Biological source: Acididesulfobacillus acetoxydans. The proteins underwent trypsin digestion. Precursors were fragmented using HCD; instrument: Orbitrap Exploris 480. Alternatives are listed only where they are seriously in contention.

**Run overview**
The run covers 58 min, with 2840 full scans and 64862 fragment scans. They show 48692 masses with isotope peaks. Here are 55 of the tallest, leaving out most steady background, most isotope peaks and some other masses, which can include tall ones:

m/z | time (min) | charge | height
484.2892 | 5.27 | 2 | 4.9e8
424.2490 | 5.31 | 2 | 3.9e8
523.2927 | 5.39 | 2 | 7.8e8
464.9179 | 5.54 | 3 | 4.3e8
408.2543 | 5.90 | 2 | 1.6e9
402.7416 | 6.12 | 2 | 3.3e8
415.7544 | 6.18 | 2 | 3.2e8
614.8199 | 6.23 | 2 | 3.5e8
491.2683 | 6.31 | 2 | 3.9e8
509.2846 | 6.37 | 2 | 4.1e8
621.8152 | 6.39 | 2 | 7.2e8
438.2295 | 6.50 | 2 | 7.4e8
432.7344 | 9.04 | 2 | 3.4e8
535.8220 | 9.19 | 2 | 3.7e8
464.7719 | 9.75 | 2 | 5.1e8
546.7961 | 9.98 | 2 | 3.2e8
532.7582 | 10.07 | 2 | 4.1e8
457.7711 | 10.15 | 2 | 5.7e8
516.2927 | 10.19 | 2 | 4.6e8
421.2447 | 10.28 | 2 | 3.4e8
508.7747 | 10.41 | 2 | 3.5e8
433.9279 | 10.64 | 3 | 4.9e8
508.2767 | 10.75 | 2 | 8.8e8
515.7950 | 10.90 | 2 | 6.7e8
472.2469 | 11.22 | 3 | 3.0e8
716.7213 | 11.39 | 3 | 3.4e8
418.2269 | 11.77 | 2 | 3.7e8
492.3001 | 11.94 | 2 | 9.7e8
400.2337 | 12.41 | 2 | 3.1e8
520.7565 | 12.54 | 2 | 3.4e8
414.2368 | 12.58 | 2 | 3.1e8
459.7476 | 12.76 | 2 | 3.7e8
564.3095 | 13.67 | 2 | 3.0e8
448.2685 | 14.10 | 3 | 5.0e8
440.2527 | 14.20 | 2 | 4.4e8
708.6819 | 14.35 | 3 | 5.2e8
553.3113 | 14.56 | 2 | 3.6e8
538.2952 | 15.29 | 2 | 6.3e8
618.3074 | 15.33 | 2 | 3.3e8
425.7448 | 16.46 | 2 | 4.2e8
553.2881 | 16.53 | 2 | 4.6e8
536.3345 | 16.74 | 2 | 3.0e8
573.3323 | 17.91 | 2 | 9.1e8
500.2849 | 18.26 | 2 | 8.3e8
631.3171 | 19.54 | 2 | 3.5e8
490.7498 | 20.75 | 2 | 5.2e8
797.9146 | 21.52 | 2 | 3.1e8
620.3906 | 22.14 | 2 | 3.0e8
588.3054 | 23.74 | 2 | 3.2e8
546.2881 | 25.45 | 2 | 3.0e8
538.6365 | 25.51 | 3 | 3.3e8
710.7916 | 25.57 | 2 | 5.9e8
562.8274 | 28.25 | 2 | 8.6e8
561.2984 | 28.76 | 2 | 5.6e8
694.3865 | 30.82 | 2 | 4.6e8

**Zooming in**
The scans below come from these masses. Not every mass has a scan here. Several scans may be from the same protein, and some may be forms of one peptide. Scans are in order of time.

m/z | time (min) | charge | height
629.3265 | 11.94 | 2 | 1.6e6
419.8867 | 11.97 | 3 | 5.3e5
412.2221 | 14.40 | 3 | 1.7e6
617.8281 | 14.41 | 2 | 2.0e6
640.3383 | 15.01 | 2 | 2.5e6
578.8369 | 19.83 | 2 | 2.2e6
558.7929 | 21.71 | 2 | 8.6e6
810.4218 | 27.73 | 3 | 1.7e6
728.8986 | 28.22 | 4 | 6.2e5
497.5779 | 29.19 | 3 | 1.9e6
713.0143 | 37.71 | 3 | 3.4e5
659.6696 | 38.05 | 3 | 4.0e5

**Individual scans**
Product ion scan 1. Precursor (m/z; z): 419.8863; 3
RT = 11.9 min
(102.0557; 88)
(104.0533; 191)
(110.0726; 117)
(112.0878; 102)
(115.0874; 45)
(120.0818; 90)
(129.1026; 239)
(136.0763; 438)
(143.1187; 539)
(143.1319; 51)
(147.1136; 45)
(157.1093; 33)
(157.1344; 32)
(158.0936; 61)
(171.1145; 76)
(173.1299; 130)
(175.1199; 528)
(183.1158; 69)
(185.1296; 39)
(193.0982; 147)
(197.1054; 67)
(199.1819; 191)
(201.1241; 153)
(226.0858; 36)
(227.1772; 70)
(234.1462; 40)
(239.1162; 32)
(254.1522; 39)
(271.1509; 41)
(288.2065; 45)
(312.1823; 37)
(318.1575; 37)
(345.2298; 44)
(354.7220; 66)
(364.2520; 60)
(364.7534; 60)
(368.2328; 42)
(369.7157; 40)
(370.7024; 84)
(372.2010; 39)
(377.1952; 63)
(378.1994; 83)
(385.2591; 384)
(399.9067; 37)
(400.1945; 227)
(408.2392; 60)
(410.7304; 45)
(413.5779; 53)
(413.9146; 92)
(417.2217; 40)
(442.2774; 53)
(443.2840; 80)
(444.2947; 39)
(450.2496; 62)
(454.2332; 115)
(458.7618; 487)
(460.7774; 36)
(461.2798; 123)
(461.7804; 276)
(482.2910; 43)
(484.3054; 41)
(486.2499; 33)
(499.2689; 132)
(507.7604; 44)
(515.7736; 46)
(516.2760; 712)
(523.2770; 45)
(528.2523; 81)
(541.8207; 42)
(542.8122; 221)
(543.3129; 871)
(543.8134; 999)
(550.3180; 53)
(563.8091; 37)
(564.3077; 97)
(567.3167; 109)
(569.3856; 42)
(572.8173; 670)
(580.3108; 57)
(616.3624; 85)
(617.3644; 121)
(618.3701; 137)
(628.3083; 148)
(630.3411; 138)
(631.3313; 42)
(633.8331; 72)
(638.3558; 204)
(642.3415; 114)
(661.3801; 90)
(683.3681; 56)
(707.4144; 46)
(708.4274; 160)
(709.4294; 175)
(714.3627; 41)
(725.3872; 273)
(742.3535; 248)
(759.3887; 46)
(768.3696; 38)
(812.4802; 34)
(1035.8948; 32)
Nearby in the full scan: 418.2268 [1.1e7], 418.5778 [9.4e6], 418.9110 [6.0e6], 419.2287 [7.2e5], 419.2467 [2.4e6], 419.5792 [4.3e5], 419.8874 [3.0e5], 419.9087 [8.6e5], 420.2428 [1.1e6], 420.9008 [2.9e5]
Assigned peaks: 175.1199 y1, 385.2591 y3, 742.3535 b6, 400.1945 b3, 104.0533 immonium M, 628.3083 b5, 630.3411 y5, 499.2689 b4, 112.0878 immonium R-NH3, 102.0557 immonium E, 158.0936 y1-NH3, 759.3887 y6, 288.2065 y2, 368.2328 y3-NH3, 714.3627 a6, 271.1509 b2, 372.2010 a3, 157.1093 y1-H2O
Peptide matches:
- RNEVENMPLR (confidence 0.99)
Protein: CRISPR-associated protein, TM1812 family (DEACI_0123, A0A8S0VYA6)

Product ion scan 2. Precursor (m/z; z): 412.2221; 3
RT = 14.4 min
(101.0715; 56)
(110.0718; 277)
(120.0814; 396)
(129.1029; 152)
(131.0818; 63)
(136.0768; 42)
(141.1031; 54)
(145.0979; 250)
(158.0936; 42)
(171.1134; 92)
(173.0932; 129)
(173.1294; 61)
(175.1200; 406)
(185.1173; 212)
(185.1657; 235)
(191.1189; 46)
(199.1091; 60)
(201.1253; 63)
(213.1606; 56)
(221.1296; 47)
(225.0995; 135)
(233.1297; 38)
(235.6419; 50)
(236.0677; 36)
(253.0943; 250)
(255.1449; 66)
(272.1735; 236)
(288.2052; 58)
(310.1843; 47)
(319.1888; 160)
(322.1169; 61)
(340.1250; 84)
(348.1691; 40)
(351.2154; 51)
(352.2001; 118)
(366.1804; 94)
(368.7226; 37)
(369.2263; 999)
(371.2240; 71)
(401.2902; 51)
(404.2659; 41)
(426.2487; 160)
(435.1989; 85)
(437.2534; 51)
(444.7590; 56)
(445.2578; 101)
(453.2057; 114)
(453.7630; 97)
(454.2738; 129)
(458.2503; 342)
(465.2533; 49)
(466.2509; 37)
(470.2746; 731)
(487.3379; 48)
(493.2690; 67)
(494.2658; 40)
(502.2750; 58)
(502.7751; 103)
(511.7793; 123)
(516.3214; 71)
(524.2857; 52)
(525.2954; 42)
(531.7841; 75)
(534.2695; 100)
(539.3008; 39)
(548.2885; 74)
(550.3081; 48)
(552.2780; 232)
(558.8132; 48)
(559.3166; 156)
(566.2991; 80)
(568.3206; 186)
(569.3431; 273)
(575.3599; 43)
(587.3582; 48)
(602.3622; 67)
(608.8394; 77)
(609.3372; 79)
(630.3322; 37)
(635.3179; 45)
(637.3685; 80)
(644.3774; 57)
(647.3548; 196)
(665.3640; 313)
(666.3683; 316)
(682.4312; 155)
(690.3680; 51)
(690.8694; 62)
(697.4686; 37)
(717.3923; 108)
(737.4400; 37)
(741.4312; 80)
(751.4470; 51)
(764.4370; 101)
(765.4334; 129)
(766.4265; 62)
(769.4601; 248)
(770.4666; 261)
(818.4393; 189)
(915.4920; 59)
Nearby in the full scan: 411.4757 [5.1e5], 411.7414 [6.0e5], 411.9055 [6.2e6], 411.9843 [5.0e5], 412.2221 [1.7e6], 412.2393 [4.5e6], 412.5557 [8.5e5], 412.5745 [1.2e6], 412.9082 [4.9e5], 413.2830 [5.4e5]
Assigned peaks: 120.0814 immonium F, 458.2503 y8++, 145.0979 a2, 818.4393 y7, 129.1029 y1-H2O, 173.0932 b2, 717.3923 y6, 531.7841 y9++, 602.3622 y5, 915.4920 y8, 487.3379 y4
Peptide matches:
- TAFPTDDALRK (confidence 0.90)
Protein: Mutator family transposase (DEACI_1235, A0A8S0WF14)
Likely also present: VLDHSLVTPPR [z=3] - 175.1200 y1, 213.1606 b2, 272.1735 y2, 369.2263 y3, 470.2746 y4, 552.2780 b5, 569.3431 y5, 665.3640 b6, 682.4312 y6, 764.4370 b7, 769.4601 y7

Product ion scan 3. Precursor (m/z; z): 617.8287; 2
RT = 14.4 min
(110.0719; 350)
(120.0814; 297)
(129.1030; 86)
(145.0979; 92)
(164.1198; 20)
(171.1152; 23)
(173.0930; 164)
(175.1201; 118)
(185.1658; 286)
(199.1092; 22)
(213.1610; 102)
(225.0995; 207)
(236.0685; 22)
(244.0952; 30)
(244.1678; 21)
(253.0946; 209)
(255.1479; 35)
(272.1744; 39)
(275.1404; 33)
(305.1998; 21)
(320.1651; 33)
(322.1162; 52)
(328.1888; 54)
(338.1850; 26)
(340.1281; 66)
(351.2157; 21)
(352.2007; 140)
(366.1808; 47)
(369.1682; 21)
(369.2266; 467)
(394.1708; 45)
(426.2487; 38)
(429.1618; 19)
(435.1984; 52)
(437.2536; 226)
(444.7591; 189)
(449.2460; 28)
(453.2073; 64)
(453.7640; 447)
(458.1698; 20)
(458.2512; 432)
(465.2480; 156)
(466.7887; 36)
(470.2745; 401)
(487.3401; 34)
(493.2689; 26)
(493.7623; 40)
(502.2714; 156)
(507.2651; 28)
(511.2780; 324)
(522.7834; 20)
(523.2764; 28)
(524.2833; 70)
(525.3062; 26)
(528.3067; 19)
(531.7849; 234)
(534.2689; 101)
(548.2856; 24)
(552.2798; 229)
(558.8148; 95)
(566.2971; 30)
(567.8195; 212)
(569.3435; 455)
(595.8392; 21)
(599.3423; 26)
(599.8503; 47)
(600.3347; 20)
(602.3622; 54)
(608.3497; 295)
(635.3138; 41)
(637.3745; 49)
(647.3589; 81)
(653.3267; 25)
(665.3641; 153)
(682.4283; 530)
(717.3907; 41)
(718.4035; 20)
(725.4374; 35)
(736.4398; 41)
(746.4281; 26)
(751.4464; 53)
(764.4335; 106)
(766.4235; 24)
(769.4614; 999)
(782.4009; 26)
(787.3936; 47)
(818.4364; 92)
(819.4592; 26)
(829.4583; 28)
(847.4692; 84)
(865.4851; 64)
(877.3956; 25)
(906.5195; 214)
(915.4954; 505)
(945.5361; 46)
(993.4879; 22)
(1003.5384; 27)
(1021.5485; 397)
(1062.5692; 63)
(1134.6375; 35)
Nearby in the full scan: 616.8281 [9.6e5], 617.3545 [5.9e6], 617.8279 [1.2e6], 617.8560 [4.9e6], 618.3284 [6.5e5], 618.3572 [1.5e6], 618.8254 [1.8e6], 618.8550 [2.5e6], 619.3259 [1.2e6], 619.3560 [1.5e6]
Same neutral mass as scan 2, at another charge and at about the same time. Shared peaks include scan 2's b2, y4, y5, y6, y7, y8, y8++ and y9++.
Assigned peaks: 915.4954 y8, 458.2512 y8++, 120.0814 immonium F, 531.7849 y9++, 173.0930 b2, 145.0979 a2, 818.4364 y7, 129.1030 y1-H2O, 1062.5692 y9, 602.3622 y5, 717.3907 y6, 487.3401 y4, 320.1651 b3, 449.2460 y8-H2O++, 523.2764 y9-NH3++, 522.7834 y9-H2O++
Peptide matches:
- TAFPTDDALRK (confidence 0.99)
Protein: Mutator family transposase (DEACI_1235, A0A8S0WF14)
Likely also present: VLDHSLVTPPR [z=2] - 175.1201 y1, 213.1610 b2, 272.1744 y2, 328.1888 b3, 369.2266 y3, 465.2480 b4, 470.2745 y4, 552.2798 b5, 569.3435 y5, 665.3641 b6, 682.4283 y6, 764.4335 b7, 769.4614 y7, 865.4851 b8, 906.5195 y8, 1021.5485 y9, 1134.6375 y10

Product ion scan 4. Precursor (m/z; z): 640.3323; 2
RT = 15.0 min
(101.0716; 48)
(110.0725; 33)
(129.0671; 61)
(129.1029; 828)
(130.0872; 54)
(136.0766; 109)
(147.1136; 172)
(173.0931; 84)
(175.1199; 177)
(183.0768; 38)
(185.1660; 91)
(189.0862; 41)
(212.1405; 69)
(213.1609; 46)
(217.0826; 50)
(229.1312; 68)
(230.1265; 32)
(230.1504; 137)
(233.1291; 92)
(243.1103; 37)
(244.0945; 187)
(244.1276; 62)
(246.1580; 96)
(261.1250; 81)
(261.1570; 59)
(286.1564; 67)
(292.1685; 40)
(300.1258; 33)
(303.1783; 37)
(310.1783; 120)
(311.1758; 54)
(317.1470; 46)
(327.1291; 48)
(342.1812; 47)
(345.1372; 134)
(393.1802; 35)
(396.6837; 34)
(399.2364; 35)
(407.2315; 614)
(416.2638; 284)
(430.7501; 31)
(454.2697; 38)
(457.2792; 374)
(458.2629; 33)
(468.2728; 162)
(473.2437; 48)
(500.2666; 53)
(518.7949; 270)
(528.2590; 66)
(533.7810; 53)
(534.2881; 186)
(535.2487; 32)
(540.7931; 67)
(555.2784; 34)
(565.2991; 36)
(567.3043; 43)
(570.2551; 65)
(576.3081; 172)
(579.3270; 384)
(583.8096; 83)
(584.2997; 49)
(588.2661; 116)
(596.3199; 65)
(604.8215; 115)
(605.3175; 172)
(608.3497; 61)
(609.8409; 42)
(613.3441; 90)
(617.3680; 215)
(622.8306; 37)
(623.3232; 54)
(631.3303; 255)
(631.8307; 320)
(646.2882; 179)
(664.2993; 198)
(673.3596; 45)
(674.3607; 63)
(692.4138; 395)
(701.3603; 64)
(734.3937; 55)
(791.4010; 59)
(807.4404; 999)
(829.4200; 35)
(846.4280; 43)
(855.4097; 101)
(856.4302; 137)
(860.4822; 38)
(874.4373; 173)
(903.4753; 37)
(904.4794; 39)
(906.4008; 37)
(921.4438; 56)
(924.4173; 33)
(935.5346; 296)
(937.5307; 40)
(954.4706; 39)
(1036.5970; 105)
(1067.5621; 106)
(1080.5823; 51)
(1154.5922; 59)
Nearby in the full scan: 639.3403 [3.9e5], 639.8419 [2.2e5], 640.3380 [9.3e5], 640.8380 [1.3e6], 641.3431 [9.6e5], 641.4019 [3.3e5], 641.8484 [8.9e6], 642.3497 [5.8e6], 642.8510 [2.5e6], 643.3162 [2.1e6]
Assigned peaks: 807.4404 y7, 692.4138 y6, 579.3270 y5, 631.8307 prec-NH3++, 935.5346 y8, 416.2638 y4, 518.7949 y9++, 631.3303 prec-H2O++, 244.0945 b3, 175.1199 y1, 576.3081 y10++, 468.2728 y8++, 230.1504 internal TK, 345.1372 b4, 588.2661 b6, 604.8215 y11++, 136.0766 immonium Y, 1036.5970 y9, 246.1580 y2, 212.1405 internal TK-H2O, 229.1312 y2-NH3, 570.2551 b6-H2O, 701.3603 b7, 129.0671 b2, 921.4438 b9, 217.0826 internal DT, 101.0716 a2, 327.1291 b4-H2O, 473.2437 b5, 317.1470 a4, 673.3596 a7, 567.3043 y10-H2O++, 399.2364 y4-NH3, 458.2629 internal TKDL
Peptide matches:
- AGDTKDLYGIAR (confidence 0.90)
Protein: CRISPR-associated protein, TM1812 family (DEACI_0123, A0A8S0VYA6)

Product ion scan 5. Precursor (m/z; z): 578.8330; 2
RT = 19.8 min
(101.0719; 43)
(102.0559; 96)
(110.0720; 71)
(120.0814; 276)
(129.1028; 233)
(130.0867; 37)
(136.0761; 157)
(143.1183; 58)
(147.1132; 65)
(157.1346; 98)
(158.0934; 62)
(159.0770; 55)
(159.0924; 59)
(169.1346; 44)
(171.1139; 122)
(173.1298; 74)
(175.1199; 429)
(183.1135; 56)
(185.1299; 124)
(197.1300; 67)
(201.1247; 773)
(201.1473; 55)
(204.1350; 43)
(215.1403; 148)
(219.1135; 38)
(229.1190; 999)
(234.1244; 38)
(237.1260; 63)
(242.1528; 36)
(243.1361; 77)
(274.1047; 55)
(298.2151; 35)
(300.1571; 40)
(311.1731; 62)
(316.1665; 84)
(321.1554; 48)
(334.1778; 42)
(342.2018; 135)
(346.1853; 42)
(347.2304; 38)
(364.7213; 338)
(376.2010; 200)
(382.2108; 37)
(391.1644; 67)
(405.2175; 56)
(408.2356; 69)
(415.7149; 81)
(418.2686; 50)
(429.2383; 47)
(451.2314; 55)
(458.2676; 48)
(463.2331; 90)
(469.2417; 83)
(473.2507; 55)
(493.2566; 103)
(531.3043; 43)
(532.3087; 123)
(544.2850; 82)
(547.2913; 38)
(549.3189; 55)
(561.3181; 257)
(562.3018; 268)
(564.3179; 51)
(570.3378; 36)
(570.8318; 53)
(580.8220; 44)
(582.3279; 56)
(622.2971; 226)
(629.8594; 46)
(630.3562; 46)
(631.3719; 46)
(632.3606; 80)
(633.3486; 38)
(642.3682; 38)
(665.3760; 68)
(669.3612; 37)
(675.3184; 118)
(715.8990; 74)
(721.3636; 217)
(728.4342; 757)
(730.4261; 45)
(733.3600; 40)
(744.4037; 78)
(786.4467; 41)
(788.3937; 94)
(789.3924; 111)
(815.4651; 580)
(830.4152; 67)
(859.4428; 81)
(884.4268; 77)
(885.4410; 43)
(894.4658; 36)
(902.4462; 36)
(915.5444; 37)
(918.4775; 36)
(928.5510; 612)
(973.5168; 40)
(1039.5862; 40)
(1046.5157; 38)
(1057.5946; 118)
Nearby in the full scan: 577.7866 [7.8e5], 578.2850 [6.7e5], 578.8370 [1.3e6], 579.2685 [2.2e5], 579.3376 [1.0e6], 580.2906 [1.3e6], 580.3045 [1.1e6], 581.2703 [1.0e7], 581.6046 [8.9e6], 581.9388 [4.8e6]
Assigned peaks: 229.1190 b2, 201.1247 a2, 728.4342 y7, 928.5510 y9, 815.4651 y8, 364.7213 y7++, 129.1028 y1-H2O, 215.1403 internal EL-CO, 342.2018 b3, 532.3087 y5, 1057.5946 y10, 102.0559 immonium E, 469.2417 internal PVNAS, 243.1361 internal EL, 408.2356 y8++, 197.1300 internal PV, 147.1132 y1, 311.1731 internal PVN, 582.3279 internal PVNASL, 159.0770 internal AS, 418.2686 y4, 429.2383 b4, 169.1346 internal PV-CO, 1039.5862 y10-H2O, 347.2304 y3, 382.2108 internal PVNA, 130.0867 y1-NH3
Peptide matches:
- VELSPVNASLK (confidence 0.99)
Protein: CRISPR-associated protein, TM1812 family (DEACI_0123, A0A8S0VYA6)
Likely also present: GDTYVEFGGGR [z=2] - 175.1199 y1, 274.1047 b3, 346.1853 y4, 493.2566 y5, 622.2971 y6, 721.3636 y7, 884.4268 y8

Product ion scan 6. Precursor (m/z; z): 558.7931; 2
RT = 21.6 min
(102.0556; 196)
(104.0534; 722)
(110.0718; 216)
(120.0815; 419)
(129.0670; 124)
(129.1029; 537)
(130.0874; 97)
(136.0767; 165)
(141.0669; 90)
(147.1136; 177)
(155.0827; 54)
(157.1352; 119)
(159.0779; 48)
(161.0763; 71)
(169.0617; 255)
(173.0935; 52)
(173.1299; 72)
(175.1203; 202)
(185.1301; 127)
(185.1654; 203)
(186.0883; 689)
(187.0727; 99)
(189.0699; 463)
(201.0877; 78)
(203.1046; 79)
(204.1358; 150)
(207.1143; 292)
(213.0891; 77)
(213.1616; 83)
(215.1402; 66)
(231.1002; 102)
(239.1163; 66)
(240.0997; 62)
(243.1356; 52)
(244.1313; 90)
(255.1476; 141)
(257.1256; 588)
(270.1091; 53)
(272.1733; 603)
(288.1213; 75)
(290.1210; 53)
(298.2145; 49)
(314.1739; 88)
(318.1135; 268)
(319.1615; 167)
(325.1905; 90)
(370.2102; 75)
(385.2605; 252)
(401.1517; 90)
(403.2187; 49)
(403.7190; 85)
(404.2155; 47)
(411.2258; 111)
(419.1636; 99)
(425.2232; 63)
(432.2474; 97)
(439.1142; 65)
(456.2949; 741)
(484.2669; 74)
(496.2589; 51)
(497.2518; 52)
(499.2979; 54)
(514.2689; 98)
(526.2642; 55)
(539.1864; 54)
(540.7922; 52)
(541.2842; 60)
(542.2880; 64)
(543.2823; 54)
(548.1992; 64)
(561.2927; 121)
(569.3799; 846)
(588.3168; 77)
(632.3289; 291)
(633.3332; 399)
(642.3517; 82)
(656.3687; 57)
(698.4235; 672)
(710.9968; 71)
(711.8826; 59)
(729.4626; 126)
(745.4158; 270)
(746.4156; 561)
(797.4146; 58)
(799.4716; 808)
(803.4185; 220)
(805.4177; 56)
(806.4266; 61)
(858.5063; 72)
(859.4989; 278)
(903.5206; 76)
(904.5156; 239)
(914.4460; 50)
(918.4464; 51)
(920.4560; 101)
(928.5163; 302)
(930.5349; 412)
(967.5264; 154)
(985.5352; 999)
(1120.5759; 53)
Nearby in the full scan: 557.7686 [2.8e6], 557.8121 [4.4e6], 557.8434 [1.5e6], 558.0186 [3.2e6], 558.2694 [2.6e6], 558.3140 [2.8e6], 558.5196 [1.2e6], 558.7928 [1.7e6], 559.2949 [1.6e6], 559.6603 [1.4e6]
Assigned peaks: 985.5352 y9, 569.3799 y5, 799.4716 y7, 456.2949 y4, 104.0534 immonium M, 698.4235 y6, 272.1733 y2, 189.0699 b2, 928.5163 y8, 318.1135 b3, 169.0617 internal GE-H2O, 385.2605 y3, 175.1203 y1, 102.0556 immonium E, 967.5264 y9-H2O, 255.1476 y2-NH3, 185.1301 internal LA, 157.1352 internal LA-CO, 231.1002 internal ET, 187.0727 internal GE, 419.1636 b4, 401.1517 b4-H2O, 314.1739 internal ELA, 203.1046 internal ET-CO, 213.0891 internal ET-H2O, 288.1213 internal GET, 484.2669 y9-H2O++, 161.0763 a2, 215.1402 internal EL-CO, 548.1992 b5, 270.1091 internal GET-H2O, 290.1210 a3, 243.1356 internal EL, 298.2145 internal LAI, 159.0779 internal GE-CO
Peptide matches:
- MGETELAIPR (confidence 0.99)
Protein: Mutator family transposase (DEACI_1235, A0A8S0WF14)
Likely also present: GQAIIAEIDGK [z=2] - 147.1136 y1, 186.0883 b2, 204.1358 y2, 257.1256 b3, 319.1615 y3, 370.2102 b4, 432.2474 y4, 561.2927 y5, 632.3289 y6, 745.4158 y7

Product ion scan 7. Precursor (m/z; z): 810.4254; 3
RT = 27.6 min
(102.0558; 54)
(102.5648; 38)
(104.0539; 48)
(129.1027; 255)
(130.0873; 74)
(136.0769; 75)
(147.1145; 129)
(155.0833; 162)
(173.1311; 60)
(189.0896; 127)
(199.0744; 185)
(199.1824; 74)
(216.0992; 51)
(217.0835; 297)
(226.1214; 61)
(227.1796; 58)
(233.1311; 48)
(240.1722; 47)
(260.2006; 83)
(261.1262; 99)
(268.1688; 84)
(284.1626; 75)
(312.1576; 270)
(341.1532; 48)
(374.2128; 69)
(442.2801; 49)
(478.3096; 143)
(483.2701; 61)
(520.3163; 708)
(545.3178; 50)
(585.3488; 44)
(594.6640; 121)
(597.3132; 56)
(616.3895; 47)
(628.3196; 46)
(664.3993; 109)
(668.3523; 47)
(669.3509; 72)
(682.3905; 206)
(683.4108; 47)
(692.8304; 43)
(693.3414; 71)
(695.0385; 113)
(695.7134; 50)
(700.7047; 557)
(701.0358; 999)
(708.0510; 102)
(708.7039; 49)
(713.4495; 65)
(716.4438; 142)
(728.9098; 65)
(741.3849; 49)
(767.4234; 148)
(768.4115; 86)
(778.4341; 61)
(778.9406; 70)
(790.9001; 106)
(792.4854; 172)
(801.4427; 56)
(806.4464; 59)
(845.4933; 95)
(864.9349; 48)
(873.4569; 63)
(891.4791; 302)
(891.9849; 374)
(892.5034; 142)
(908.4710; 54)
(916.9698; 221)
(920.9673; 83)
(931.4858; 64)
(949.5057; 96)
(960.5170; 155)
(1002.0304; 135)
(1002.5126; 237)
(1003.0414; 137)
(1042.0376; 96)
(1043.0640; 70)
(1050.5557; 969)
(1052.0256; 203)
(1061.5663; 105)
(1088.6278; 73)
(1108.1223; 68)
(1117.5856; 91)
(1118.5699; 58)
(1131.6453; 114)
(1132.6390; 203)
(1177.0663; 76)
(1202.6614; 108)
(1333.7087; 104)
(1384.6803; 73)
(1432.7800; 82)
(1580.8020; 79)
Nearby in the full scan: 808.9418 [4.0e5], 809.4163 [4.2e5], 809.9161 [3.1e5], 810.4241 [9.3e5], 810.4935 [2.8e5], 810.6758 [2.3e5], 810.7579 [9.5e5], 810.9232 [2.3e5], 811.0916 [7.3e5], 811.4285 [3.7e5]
Assigned peaks: 701.0358 y19+++ 13C, 1050.5557 y19++, 520.3163 y4, 700.7047 y19+++, 217.0835 b2, 312.1576 b3-H2O, 129.1027 y1-H2O, 916.9698 y16++, 199.0744 b2-H2O, 960.5170 y8, 716.4438 y6, 1002.0304 y18++, 147.1145 y1, 189.0896 a2, 1202.6614 y10, 1333.7087 y11, 1042.0376 y19-NH3++, 845.4933 y7, 268.1688 internal LPG, 260.2006 y2, 1432.7800 y12, 136.0769 immonium Y, 130.0873 y1-NH3, 1088.6278 y9, 374.2128 internal PYI, 873.4569 y15++, 102.0558 immonium E, 908.4710 b9-H2O, 864.9349 y15-NH3++, 104.0539 immonium M
Peptide matches:
- DTLPGISQNAVMNKDEPVPYIK (confidence 0.99)
Protein: CRISPR-associated protein, TM1812 family (DEACI_0123, A0A8S0VYA6)

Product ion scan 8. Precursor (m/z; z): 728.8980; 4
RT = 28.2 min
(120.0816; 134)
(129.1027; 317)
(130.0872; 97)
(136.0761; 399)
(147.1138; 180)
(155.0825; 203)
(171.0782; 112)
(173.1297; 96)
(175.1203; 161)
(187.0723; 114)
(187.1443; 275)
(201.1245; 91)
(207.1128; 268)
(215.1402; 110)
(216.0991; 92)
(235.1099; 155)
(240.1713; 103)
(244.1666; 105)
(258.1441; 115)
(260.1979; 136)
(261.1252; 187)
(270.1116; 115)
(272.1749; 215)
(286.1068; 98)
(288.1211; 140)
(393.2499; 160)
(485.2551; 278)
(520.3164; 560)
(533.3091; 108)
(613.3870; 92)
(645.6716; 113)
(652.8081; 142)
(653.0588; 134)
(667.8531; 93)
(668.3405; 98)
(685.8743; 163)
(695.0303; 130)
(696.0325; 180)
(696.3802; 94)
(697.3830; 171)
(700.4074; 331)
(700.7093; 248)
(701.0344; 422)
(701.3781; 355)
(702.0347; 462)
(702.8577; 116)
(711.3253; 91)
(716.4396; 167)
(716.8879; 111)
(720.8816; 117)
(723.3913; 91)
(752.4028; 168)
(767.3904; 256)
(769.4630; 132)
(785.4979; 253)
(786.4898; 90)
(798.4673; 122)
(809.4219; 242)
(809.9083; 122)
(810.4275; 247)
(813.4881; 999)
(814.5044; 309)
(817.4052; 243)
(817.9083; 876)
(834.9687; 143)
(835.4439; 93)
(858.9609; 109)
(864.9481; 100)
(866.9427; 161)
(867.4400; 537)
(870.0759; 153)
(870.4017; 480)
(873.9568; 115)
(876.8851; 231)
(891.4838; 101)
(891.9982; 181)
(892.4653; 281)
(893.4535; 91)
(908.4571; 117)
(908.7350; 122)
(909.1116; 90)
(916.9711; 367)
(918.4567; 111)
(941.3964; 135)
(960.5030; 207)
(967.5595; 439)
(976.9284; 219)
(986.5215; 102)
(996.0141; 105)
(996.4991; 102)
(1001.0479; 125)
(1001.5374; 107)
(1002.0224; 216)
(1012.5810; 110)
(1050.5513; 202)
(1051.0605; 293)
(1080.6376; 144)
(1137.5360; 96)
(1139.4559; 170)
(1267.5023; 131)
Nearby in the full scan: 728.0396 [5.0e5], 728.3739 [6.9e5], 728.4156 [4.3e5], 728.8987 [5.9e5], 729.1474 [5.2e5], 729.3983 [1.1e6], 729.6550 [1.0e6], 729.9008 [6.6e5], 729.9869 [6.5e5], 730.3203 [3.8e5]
Against scan 7, this peptide measures about 483.31 Da heavier. Shared peaks include that scan's y2, y4, y6, y8, y16++, y18++, y19++ and y19+++. Moved by the same mass: scan 7's b2 to 700.4074 (b6 here).
Assigned peaks: 813.4881 b7, 520.3164 y4, 967.5595 b9, 136.0761 immonium Y, 916.9711 y16++, 700.4074 b6, 129.1027 y1-H2O, 1051.0605 y19++ 13C, 187.1443 a2, 785.4979 a7, 700.7093 y19+++, 810.4275 y22+++, 809.4219 y14++, 1002.0224 y18++, 960.5030 y8, 1050.5513 y19++, 147.1138 y1, 752.4028 y13++, 716.4396 y6, 1080.6376 b10, 260.1979 y2, 908.4571 y16-NH3++, 258.1441 internal GIS, 716.8879 y12++, 215.1402 b2, 864.9481 y15-NH3++, 668.3405 y18+++, 130.0872 y1-NH3, 696.3802 b13-H2O++
Peptide matches:
- TILRDTLPGISQNAVMNKDEPVPYIK (confidence 0.99)
Protein: CRISPR-associated protein, TM1812 family (DEACI_0123, A0A8S0VYA6)

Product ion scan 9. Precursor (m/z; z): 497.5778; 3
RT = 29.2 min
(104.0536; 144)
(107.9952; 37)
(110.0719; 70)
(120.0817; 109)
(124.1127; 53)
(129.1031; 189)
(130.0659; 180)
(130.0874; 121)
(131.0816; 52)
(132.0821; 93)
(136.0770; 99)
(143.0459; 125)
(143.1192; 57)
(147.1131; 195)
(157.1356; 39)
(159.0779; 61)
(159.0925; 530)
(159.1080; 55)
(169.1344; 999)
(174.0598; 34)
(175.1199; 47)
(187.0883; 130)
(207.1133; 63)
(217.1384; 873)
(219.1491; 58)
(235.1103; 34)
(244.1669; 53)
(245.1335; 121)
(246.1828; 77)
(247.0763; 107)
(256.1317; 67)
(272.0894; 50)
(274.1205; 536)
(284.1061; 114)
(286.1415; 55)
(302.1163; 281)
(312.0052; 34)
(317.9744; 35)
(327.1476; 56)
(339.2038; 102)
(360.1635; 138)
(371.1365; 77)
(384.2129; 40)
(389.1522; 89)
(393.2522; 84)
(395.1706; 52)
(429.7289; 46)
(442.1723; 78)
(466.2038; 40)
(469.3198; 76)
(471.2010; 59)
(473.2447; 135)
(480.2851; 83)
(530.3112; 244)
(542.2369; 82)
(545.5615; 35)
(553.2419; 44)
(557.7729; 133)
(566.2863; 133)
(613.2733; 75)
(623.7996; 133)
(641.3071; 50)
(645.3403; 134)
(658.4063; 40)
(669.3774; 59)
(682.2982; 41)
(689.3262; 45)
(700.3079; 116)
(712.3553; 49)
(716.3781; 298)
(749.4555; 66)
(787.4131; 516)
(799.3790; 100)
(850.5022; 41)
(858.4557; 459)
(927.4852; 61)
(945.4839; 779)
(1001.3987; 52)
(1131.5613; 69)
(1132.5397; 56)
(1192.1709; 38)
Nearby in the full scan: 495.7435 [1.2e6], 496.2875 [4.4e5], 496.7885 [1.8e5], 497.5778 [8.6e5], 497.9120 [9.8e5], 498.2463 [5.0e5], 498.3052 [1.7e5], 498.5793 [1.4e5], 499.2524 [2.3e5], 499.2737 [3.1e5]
Assigned peaks: 217.1384 a2, 945.4839 y9, 274.1205 internal WS, 159.0925 immonium W, 787.4131 y7, 858.4557 y8, 716.3781 y6, 302.1163 internal DW, 530.3112 y4, 147.1131 y1, 129.1031 y1-H2O, 104.0536 immonium M, 360.1635 b3, 473.2447 y9++, 645.3403 y5, 623.7996 y11++, 557.7729 y10-NH3++, 566.2863 y10++, 130.0874 y1-NH3, 245.1335 b2, 120.0817 immonium F, 247.0763 internal MD, 393.2522 y3, 246.1828 y2, 110.0719 immonium H, 1131.5613 y10, 159.0779 internal SA, 471.2010 internal ADHF, 131.0816 internal SA-CO, 395.1706 internal AADH, 429.7289 y8++, 689.3262 y12++
Peptide matches:
- LMDWSAAADHFVK (confidence 0.99)
Protein: CRISPR-associated protein, TM1812 family (DEACI_0123, A0A8S0VYA6)

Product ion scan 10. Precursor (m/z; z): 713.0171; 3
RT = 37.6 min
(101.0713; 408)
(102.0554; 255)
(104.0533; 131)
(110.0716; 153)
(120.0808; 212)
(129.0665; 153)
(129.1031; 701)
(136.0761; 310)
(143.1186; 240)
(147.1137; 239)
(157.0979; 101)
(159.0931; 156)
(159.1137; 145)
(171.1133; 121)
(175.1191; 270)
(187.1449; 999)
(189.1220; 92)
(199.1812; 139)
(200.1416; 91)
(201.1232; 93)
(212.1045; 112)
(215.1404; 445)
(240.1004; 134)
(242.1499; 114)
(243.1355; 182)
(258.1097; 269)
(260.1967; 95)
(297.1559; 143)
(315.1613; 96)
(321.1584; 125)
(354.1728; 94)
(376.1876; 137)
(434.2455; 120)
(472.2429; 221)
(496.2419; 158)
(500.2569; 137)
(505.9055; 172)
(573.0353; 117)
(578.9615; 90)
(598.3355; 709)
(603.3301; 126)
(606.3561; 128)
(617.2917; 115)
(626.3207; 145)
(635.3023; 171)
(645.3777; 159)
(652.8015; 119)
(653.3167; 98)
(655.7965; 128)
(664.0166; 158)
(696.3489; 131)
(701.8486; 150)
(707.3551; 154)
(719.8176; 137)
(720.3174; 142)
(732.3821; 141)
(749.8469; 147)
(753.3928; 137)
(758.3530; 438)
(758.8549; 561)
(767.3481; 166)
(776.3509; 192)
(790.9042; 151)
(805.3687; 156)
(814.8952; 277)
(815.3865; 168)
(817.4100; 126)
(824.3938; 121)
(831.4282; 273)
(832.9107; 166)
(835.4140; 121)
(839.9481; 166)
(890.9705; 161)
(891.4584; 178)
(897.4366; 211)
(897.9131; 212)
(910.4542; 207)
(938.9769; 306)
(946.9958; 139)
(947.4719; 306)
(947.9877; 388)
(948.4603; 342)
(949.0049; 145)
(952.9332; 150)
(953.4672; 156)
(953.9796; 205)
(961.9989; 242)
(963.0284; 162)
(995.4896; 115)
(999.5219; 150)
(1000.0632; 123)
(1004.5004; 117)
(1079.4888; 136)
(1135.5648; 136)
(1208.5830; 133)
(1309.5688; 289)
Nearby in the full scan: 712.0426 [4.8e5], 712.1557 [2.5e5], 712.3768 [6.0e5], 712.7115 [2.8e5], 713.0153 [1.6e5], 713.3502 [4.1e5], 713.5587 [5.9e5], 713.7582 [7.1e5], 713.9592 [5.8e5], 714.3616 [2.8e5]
Assigned peaks: 187.1449 a2, 129.1031 y1-H2O, 215.1404 b2, 101.0713 immonium Q, 948.4603 y8, 136.0761 immonium Y, 1309.5688 y11, 102.0554 immonium E, 147.1137 y1, 472.2429 b4, 897.4366 y15++, 776.3509 y13++, 767.3481 y13-H2O++, 832.9107 y14++, 496.2419 y4, 110.0716 immonium H, 952.9332 y16-NH3++, 720.3174 y12++ 13C, 719.8176 y12++, 1079.4888 y9, 104.0533 immonium M, 824.3938 y14-NH3++
Peptide matches:
- TLQEILETEMSDHLGYEK with an M+1 precursor (confidence 0.99)
Protein: Mutator family transposase (DEACI_1235, A0A8S0WF14)

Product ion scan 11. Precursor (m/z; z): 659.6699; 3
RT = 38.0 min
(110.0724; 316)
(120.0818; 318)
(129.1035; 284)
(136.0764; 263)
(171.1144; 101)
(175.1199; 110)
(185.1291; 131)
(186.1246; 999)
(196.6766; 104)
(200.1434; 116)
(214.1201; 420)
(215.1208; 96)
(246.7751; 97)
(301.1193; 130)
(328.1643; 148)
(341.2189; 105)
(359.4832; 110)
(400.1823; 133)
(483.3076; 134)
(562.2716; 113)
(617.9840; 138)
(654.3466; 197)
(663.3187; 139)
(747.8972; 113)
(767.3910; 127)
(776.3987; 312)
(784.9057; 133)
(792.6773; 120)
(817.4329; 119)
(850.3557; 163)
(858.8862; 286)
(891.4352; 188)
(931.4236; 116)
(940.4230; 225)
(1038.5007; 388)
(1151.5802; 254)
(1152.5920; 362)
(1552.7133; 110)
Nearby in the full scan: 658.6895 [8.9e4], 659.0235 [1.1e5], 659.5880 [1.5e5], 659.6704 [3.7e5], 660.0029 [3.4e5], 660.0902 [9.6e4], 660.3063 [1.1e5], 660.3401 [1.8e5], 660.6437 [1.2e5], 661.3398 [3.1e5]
Assigned peaks: 186.1246 a2, 214.1201 b2, 1038.5007 y8, 1152.5920 y9 13C, 120.0818 immonium F, 110.0724 immonium H, 776.3987 y6, 136.0764 immonium Y, 1151.5802 y9, 891.4352 y7, 328.1643 b3, 663.3187 y5, 400.1823 internal VGDQ, 562.2716 y4, 175.1199 y1, 341.2189 internal QVI, 215.1208 b2 13C
Peptide matches:
- NVNVGDQVIFDITHSYR (confidence 0.99)
Protein: CRISPR-associated protein, TM1812 family (DEACI_0123, A0A8S0VYA6)

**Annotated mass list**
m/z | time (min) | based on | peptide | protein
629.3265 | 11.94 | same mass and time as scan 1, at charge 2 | RNEVENMPLR | CRISPR-associated protein, TM1812 family (A0A8S0VYA6)
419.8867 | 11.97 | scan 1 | RNEVENMPLR | CRISPR-associated protein, TM1812 family (A0A8S0VYA6)
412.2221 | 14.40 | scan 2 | TAFPTDDALRK | Mutator family transposase (A0A8S0WF14)
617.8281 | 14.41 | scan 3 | TAFPTDDALRK | Mutator family transposase (A0A8S0WF14)
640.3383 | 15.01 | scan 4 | AGDTKDLYGIAR | CRISPR-associated protein, TM1812 family (A0A8S0VYA6)
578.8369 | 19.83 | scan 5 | VELSPVNASLK | CRISPR-associated protein, TM1812 family (A0A8S0VYA6)
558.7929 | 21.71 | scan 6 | MGETELAIPR | Mutator family transposase (A0A8S0WF14)
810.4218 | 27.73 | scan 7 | DTLPGISQNAVMNKDEPVPYIK | CRISPR-associated protein, TM1812 family (A0A8S0VYA6)
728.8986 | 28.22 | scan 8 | TILRDTLPGISQNAVMNKDEPVPYIK | CRISPR-associated protein, TM1812 family (A0A8S0VYA6)
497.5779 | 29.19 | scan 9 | LMDWSAAADHFVK | CRISPR-associated protein, TM1812 family (A0A8S0VYA6)
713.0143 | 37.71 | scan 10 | TLQEILETEMSDHLGYEK with an M+1 precursor | Mutator family transposase (A0A8S0WF14)
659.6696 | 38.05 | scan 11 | NVNVGDQVIFDITHSYR | CRISPR-associated protein, TM1812 family (A0A8S0VYA6)

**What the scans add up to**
- Scans 1, 4, 5, 7, 8, 9 and 11: 7 peptides of CRISPR-associated protein, TM1812 family (DEACI_0123, A0A8S0VYA6). These scans cover residues 116-132, 167-176, 191-226 and 256-281 of its 603 residues.
- Scans 2, 3, 6 and 10: 3 peptides of Mutator family transposase (DEACI_1235, A0A8S0WF14). These scans cover residues 33-50, 74-83 and 354-364 of its 403 residues.